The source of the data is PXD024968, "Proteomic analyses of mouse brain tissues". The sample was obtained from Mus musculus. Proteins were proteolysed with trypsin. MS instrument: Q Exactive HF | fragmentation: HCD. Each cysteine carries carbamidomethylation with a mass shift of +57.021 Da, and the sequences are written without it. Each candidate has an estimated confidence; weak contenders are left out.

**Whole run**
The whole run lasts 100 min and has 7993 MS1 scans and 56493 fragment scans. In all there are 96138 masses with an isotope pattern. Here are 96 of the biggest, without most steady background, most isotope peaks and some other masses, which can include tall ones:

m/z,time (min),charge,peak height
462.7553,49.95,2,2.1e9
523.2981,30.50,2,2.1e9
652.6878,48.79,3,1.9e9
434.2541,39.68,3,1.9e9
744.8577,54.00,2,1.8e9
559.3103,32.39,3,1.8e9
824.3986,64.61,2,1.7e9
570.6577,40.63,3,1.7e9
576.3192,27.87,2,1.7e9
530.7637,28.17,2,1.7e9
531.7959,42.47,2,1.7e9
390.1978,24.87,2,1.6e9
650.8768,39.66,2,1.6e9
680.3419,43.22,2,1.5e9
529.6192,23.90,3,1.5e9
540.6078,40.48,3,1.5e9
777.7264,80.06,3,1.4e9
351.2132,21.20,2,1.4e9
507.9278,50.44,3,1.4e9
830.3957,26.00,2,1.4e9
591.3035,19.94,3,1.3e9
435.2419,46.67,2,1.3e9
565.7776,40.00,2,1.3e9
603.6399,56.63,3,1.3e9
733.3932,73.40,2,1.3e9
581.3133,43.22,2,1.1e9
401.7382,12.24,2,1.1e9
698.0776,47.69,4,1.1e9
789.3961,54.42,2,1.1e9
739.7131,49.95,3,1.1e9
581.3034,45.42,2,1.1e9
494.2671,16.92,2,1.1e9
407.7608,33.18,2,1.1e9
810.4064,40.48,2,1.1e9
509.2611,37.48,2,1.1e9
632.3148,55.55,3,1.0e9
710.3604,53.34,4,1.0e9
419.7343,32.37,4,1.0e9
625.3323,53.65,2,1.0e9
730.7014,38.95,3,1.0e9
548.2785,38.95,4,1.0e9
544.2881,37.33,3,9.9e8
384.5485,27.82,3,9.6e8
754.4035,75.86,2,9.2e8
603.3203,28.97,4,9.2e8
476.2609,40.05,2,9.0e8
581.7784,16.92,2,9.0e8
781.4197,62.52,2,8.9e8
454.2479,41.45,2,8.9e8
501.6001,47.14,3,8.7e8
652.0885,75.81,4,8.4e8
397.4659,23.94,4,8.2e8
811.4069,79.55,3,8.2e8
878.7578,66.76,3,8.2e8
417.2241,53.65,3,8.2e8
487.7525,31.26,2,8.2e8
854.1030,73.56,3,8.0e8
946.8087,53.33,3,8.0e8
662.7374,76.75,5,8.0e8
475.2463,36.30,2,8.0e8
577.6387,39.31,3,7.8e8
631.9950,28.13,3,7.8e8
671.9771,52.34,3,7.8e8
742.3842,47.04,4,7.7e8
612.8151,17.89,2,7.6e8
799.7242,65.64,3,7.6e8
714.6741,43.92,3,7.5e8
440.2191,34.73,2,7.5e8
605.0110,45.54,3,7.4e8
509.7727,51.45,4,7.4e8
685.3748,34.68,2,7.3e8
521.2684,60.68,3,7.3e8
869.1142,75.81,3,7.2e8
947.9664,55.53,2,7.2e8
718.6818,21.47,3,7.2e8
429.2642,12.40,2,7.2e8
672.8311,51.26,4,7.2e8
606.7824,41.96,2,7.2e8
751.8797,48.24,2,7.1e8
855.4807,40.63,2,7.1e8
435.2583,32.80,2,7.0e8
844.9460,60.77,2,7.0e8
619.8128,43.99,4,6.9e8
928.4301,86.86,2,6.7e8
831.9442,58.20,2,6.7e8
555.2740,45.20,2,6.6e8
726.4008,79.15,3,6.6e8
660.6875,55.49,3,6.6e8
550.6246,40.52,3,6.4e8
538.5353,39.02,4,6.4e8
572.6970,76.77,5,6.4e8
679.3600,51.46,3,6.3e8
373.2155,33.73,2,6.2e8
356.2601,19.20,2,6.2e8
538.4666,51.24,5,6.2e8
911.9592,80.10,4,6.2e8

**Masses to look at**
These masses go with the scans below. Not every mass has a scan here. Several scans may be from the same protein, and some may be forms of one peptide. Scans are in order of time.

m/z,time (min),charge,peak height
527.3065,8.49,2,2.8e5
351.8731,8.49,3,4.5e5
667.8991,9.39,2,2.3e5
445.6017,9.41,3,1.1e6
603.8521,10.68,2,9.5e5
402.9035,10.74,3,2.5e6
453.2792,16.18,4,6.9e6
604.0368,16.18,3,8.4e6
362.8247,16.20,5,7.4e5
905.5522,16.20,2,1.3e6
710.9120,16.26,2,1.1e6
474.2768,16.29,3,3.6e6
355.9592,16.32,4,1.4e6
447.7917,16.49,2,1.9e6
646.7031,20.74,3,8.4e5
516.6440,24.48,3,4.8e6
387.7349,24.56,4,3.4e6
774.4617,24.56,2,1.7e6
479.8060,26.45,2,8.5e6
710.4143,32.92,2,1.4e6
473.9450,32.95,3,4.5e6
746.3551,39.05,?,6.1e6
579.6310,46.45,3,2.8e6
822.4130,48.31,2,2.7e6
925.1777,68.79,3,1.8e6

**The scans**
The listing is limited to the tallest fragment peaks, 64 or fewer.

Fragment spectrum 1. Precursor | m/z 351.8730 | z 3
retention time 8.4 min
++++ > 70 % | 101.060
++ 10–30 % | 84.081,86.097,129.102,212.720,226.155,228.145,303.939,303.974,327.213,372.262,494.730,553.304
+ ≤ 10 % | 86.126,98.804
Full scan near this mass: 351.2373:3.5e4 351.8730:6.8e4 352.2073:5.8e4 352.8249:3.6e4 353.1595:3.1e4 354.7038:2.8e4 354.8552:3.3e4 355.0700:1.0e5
Peaks accounted for:
84.081 → immonium K-NH3
129.102 → y1-H2O
228.145 → b2
327.213 → b3
372.262 → y3
553.304 → b5
Putative peptide: ARVPEEPKK (confidence 0.99)
Source protein: Titin (Ttn, A2ASS6)

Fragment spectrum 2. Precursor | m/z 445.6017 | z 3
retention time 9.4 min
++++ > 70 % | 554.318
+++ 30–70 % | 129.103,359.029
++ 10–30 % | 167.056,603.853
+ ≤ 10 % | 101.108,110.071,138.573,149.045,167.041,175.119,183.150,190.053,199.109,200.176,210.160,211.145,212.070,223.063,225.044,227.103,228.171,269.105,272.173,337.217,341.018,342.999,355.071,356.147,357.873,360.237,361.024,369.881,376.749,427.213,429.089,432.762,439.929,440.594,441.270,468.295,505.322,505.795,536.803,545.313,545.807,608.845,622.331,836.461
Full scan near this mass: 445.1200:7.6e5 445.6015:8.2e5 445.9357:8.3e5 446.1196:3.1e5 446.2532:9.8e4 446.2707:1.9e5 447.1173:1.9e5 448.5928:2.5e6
Peaks accounted for:
101.108 → a1
175.119 → y1
199.109 → int PE-CO
200.176 → a2
210.160 → b2-H2O
211.145 → b2-NH3
227.103 → int PE
228.171 → b2
272.173 → y2
356.147 → int PEE
369.881 → y9^3
376.749 → y6^2
439.929 → prec-NH3^3
441.270 → y7^2
468.295 → y4
505.795 → y8^2
545.313 → y9-H2O^2
545.807 → y9-NH3^2
554.318 → y9^2
603.853 → y10^2
Putative peptide: KVPEEKRPVPR (confidence 0.99)
Source protein: Titin (Ttn, A2ASS6)

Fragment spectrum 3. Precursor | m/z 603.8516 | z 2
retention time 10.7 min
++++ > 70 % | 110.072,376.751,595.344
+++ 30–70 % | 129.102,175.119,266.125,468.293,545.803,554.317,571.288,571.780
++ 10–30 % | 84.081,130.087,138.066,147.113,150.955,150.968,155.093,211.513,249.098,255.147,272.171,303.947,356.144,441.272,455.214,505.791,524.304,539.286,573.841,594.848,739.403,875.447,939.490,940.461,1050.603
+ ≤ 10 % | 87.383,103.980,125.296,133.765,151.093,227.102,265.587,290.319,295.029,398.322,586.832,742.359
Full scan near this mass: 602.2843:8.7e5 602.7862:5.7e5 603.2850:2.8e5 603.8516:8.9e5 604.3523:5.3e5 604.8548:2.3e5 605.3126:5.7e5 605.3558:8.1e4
Against scan 2, this peptide measures about 128.09 Da lighter. The peaks in common include scan 2's y1, y2, y4, y6^2, y7^2, y8^2 and y9^2.
Peaks accounted for:
84.081 → immonium K-NH3
175.119 → y1
255.147 → y2-NH3
272.171 → y2
356.144 → int PEE
376.751 → y6^2
441.272 → y7^2
455.214 → b4
468.293 → y4
505.791 → y8^2
545.803 → y9-NH3^2
554.317 → y9^2
594.848 → prec-H2O^2
595.344 → prec-NH3^2
739.403 → b6
Putative peptide: VPEEKRPVPR (confidence 0.99)
Source protein: Titin (Ttn, A2ASS6)

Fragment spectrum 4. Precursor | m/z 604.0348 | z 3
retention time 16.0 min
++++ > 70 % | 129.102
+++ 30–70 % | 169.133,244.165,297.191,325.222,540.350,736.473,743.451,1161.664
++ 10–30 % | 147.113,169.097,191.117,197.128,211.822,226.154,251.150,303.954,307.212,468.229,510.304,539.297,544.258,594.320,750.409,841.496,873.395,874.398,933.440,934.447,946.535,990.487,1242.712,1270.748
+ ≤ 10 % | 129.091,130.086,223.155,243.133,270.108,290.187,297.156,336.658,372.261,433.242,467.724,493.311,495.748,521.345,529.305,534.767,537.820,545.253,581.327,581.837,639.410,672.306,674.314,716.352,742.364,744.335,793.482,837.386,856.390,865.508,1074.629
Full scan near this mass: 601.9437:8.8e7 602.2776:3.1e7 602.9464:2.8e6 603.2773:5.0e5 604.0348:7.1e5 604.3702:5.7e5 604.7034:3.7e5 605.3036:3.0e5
Peaks accounted for:
129.102 → y1-H2O
130.086 → y1-NH3
147.113 → y1
169.097 → int PA
169.133 → int PV-CO
197.128 → int PV
226.154 → b2
244.165 → y2
297.156 → int PAQ
297.191 → int KPA
307.212 → b3-H2O
325.222 → b3
372.261 → y3
493.311 → int PVKPA
521.345 → b5
529.305 → b10-NH3^2
537.820 → b10^2
540.350 → y5
581.327 → y11^2
639.410 → y6
736.473 → y7
743.451 → y14^2
841.496 → y16^2
865.508 → y8
1074.629 → b10
1161.664 → y11
1270.748 → b12
Putative peptide: KPVPVKPAQEPVPAKPK (confidence 0.99)
Source protein: Titin (Ttn, A2ASS6)

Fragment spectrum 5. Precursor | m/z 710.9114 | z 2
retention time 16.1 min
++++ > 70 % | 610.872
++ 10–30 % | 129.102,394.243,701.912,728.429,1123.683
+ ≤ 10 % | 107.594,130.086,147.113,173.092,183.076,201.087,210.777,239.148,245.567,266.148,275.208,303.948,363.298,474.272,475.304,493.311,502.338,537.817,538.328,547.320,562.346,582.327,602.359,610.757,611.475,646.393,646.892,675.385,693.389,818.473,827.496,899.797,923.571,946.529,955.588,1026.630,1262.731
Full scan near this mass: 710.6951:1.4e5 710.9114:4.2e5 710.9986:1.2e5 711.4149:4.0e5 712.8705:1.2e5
Peaks accounted for:
129.102 → y1-H2O
130.086 → y1-NH3
147.113 → y1
173.092 → a2
183.076 → b2-H2O
201.087 → b2
266.148 → int APP
275.208 → y2
394.243 → int PPAK
493.311 → int PPAKV
502.338 → y4
562.346 → y10^2
582.327 → int PEVQK
602.359 → y11-NH3^2
610.872 → y11^2
646.393 → y12^2
646.892 → y12^2 13C
675.385 → b7-H2O
693.389 → b7
701.912 → prec-H2O^2
728.429 → y6
827.496 → y7
955.588 → y8
1026.630 → y9
1123.683 → y10
Putative peptide: EAPPAKVPEVQKK (confidence 0.99)
Source protein: Titin (Ttn, A2ASS6)

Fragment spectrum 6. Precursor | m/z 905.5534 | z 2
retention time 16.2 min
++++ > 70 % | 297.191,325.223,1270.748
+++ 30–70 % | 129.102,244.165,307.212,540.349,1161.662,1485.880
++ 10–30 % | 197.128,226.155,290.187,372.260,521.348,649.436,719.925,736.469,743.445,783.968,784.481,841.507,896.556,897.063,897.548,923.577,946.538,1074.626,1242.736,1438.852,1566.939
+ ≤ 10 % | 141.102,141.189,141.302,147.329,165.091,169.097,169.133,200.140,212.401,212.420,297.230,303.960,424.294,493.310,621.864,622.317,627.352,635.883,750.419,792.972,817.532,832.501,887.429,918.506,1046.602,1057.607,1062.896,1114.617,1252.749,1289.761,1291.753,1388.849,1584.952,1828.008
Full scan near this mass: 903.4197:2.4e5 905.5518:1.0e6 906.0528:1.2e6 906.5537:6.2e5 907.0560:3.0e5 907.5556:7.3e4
The same neutral mass as scan 4, at another charge and at about the same time. The peaks in common include that scan's b12, y2, y3, y5, y7, y11, y14^2 and y16^2.
Peaks accounted for:
129.102 → y1-H2O
141.102 → int PA-CO
169.097 → int PA
169.133 → int PV-CO
197.128 → int PV
200.140 → int AK
226.155 → b2
244.165 → y2
297.191 → int KPA
297.230 → a3
307.212 → b3-H2O
325.223 → b3
372.260 → y3
424.294 → int VPVK
521.348 → b5
540.349 → y5
622.317 → int PAQEPV
635.883 → b12^2
649.436 → b6
719.925 → b14^2
736.469 → y7
743.445 → y14^2
783.968 → b15^2
792.972 → y15^2
817.532 → b8
832.501 → b16^2
841.507 → y16^2
896.556 → prec-H2O^2
897.063 → prec-H2O^2 13C
1046.602 → y10-H2O
1057.607 → b10-NH3
1074.626 → b10
1161.662 → y11
1252.749 → b12-H2O
1270.748 → b12
1289.761 → y12
1388.849 → y13
1438.852 → b14
1485.880 → y14
1566.939 → b15
1584.952 → y15
Putative peptide: KPVPVKPAQEPVPAKPK (confidence 0.99)
Source protein: Titin (Ttn, A2ASS6)

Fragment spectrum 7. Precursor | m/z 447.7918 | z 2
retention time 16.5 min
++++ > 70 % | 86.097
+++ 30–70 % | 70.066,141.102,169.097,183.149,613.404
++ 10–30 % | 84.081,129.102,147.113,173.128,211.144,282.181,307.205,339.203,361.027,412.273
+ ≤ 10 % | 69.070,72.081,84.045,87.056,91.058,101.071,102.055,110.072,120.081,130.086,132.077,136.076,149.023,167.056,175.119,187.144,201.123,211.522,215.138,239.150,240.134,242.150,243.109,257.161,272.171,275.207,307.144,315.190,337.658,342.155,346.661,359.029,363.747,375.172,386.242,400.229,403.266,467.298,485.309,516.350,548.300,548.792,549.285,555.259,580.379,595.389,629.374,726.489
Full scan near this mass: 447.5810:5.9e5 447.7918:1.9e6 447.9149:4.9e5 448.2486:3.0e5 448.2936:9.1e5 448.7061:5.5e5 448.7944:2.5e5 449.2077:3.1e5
Peaks accounted for:
70.066 → immonium P
84.045 → immonium Q-NH3
84.081 → immonium K-NH3
86.097 → immonium L/I
101.071 → immonium Q
129.102 → y1-H2O
130.086 → y1-NH3
141.102 → a2
147.113 → y1
169.097 → b2
183.149 → int PL-CO
211.144 → int PL
242.150 → int IQ
257.161 → int QK
275.207 → y2
282.181 → b3
307.205 → y5^2
339.203 → int PIQ
363.747 → y6^2
386.242 → y3-NH3
403.266 → y3
412.273 → y7^2
467.298 → int PIQK
516.350 → y4
613.404 → y5
726.489 → y6
Putative peptide: APLPIQKK (confidence 0.99)
Source protein: Titin (Ttn, A2ASS6)

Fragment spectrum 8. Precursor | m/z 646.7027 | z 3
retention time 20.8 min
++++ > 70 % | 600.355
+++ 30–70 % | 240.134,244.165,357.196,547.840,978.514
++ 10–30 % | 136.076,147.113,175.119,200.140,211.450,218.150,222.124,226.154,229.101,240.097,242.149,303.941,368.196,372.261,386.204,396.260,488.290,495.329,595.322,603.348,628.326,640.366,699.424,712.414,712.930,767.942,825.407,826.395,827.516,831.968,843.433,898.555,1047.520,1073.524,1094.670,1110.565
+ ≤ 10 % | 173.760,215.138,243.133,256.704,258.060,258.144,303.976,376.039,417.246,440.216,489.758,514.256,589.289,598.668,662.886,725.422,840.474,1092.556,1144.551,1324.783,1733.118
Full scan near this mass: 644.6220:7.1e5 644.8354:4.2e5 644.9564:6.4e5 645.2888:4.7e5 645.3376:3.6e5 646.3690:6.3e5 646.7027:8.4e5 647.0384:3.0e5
Peaks accounted for:
147.113 → y1
200.140 → int AK
226.154 → y2-H2O
229.101 → int PM
240.134 → b2-H2O
244.165 → y2
258.144 → b2
357.196 → int PMK
368.196 → b3-H2O
372.261 → y3
386.204 → b3
396.260 → int PVAK
495.329 → int PVAKV
514.256 → b4
547.840 → y10^2
595.322 → b5-H2O
600.355 → y5
603.348 → y11-H2O^2
640.366 → prec-H2O^3
662.886 → y12^2
699.424 → y6
712.414 → y13^2
767.942 → y14-NH3^2
825.407 → b7-H2O
826.395 → b7-NH3
827.516 → y7
831.968 → y15-NH3^2
840.474 → y15^2
843.433 → b7
898.555 → y8
1092.556 → b10-H2O
1094.670 → y10
1110.565 → b10
1324.783 → y12
Putative peptide: EKQQVTEPVAKVPMKPK picked at isotope +1 (confidence 0.99)
Source protein: Titin (Ttn, A2ASS6)

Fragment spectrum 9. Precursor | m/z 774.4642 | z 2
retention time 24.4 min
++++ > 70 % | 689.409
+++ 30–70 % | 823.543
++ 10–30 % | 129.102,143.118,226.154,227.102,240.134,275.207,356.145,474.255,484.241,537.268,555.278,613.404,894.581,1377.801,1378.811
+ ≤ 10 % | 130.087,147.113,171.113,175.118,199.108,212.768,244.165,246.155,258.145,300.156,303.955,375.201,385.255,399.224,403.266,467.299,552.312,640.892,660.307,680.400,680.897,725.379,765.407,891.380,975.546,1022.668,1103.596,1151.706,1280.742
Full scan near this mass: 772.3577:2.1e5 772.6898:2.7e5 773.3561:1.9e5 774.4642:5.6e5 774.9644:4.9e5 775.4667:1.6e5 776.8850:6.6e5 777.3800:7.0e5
Relative to scan 7, the neutral mass is about 653.34 Da heavier. Recurring here: scan 7's y1, y2, y3 and y5.
Peaks accounted for:
129.102 → y1-H2O
130.087 → y1-NH3
143.118 → a2
147.113 → y1
171.113 → b2
199.108 → int PE-CO
227.102 → int PE
240.134 → int EK-H2O
258.145 → int EK
275.207 → y2
356.145 → int PEE
385.255 → y3-H2O
403.266 → y3
467.299 → int PIQK
484.241 → int PEEK
555.278 → int PEEKA
613.404 → y5
640.892 → y11^2
680.400 → y12-H2O^2
680.897 → y12-NH3^2
689.409 → y12^2
725.379 → b7
823.543 → y7
894.581 → y8
1022.668 → y9
1151.706 → y10
1280.742 → y11
1377.801 → y12
1378.811 → y12 13C
Putative peptide: AVPEEKAPLPIQKK (confidence 0.99)
Source protein: Titin (Ttn, A2ASS6)

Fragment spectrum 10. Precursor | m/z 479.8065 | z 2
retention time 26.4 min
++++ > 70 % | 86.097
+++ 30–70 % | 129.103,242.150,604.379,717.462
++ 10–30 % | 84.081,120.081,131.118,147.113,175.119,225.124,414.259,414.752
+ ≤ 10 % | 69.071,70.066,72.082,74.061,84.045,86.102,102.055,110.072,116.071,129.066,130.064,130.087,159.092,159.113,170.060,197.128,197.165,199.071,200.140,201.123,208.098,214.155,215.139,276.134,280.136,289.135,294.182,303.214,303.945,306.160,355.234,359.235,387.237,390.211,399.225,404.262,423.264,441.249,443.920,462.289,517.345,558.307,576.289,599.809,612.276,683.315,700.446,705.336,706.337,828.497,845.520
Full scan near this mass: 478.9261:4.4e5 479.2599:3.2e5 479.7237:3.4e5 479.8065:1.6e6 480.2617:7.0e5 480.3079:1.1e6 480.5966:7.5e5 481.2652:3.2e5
Peaks accounted for:
74.061 → immonium T
84.045 → immonium Q-NH3
84.081 → immonium K-NH3
86.097 → immonium L/I
175.119 → y1
197.128 → int IT-H2O
201.123 → int IS
214.155 → a2
215.139 → int IT
225.124 → b2-NH3
242.150 → b2
294.182 → y5-NH3^2
303.214 → y2
355.234 → b3
359.235 → y6^2
387.237 → y3-NH3
404.262 → y3
414.259 → y7-H2O^2
414.752 → y7-NH3^2
423.264 → y7^2
517.345 → y4
604.379 → y5
717.462 → y6
828.497 → y7-NH3
845.520 → y7
Putative peptide: IQISITKR (confidence 0.99)
Source protein: Titin (Ttn, A2ASS6)

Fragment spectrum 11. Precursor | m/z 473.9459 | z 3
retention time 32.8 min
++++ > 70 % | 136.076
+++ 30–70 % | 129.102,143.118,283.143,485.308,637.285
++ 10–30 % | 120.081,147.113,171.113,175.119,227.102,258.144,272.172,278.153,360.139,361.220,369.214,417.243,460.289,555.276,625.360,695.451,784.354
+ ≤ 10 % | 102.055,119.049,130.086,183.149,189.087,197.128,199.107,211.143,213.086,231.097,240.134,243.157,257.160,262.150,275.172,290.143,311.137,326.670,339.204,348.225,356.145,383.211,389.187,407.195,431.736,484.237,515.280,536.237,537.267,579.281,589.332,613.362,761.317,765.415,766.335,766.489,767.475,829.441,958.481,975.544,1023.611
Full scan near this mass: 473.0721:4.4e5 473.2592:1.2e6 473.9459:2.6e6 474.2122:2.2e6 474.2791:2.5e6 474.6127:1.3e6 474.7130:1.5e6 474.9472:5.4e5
Against scan 9, the neutral mass is about 128.10 Da lighter. Shared peaks include that scan's b2 and y1. Moved by the same mass: that scan's y3 to 275.172 (y2 here), y5 to 485.308 (y4 here), y7 to 695.451 (y6 here), y8 to 766.489 (y7 here), y10 to 1023.611 (y9 here).
Peaks accounted for:
102.055 → immonium E
129.102 → y1-H2O
130.086 → y1-NH3
143.118 → a2
147.113 → y1
171.113 → b2
243.157 → y4^2
257.160 → y2-H2O
258.144 → y2-NH3
275.172 → y2
339.204 → int PIQ
348.225 → y6^2
356.145 → int PEE
417.243 → y11^3
484.237 → int PEEK
485.308 → y4
555.276 → int PEEKA
625.360 → y11^2
695.451 → y6
766.489 → y7
1023.611 → y9
Putative peptide: AVPEEKAPLPIQK (confidence 0.99)
Source protein: Titin (Ttn, A2ASS6)
Likely interfering peptide: YFTEEMK (2+), giving y2 278.153, b2 311.137, y3 407.195, y4 536.237, y5 637.285, y6 784.354

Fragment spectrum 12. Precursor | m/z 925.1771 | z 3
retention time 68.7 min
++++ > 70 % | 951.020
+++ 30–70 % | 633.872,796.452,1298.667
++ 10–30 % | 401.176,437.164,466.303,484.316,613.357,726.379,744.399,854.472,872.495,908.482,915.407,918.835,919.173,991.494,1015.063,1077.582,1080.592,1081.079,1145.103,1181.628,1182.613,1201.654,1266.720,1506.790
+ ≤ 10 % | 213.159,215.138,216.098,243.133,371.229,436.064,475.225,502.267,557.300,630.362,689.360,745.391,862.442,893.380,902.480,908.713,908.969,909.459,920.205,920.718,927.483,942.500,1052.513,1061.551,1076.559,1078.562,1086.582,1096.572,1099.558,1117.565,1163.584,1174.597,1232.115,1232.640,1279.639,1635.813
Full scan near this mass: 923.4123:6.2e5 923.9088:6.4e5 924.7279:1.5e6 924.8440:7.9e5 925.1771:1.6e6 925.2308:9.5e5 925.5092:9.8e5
Peaks accounted for:
215.138 → a2
243.133 → b2
371.229 → b3
466.303 → b4-H2O
484.316 → b4
502.267 → int KLEM
613.357 → b5
633.872 → y11^2
726.379 → b6-H2O
744.399 → b6
745.391 → b13-NH3^2
796.452 → y14^2
854.472 → b7-H2O
872.495 → b7
902.480 → y16^2
918.835 → prec-H2O^3
919.173 → prec-NH3^3
942.500 → y17-NH3^2
951.020 → y17^2
1015.063 → y18^2
1080.592 → y19^2
1145.103 → y20^2
1181.628 → b10
1201.654 → y21^2
1266.720 → y11
1506.790 → b13
Putative peptide: EIKLEMKPPDIPDSRVPIPTMPIR picked at isotope +1 (confidence 0.90)
Source protein: Titin (Ttn, A2ASS6)

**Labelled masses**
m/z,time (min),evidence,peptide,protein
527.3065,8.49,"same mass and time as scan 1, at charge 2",ARVPEEPKK,Ttn
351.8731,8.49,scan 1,ARVPEEPKK,Ttn
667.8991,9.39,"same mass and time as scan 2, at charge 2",KVPEEKRPVPR,Ttn
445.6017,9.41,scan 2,KVPEEKRPVPR,Ttn
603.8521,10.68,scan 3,VPEEKRPVPR,Ttn
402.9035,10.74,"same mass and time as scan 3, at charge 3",VPEEKRPVPR,Ttn
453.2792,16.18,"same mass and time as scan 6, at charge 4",KPVPVKPAQEPVPAKPK,Ttn
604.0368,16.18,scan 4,KPVPVKPAQEPVPAKPK,Ttn
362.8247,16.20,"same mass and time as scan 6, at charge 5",KPVPVKPAQEPVPAKPK,Ttn
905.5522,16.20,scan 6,KPVPVKPAQEPVPAKPK,Ttn
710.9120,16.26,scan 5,EAPPAKVPEVQKK,Ttn
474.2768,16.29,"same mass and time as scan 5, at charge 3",EAPPAKVPEVQKK,Ttn
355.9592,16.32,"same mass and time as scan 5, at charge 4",EAPPAKVPEVQKK,Ttn
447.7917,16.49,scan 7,APLPIQKK,Ttn
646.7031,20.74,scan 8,EKQQVTEPVAKVPMKPK picked at isotope +1,Ttn
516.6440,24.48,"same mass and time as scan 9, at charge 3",AVPEEKAPLPIQKK,Ttn
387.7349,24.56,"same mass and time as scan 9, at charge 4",AVPEEKAPLPIQKK,Ttn
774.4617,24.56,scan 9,AVPEEKAPLPIQKK,Ttn
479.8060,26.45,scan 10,IQISITKR,Ttn
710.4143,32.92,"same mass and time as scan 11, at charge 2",AVPEEKAPLPIQK,Ttn
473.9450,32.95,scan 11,AVPEEKAPLPIQK,Ttn
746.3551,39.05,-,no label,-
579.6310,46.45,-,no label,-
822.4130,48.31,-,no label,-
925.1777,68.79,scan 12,EIKLEMKPPDIPDSRVPIPTMPIR picked at isotope +1,Ttn

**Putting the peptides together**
- Scans 1, 2, 3, 4, 5, 6, 7, 8, 9, 10, 11 and 12: 11 peptides of Titin (Ttn, A2ASS6). These scans cover residues 9815-9838, 10253-10265, 10293-10303, 10535-10543, 10665-10681, 10691-10704 and 10724-10748 of its 35213 residues.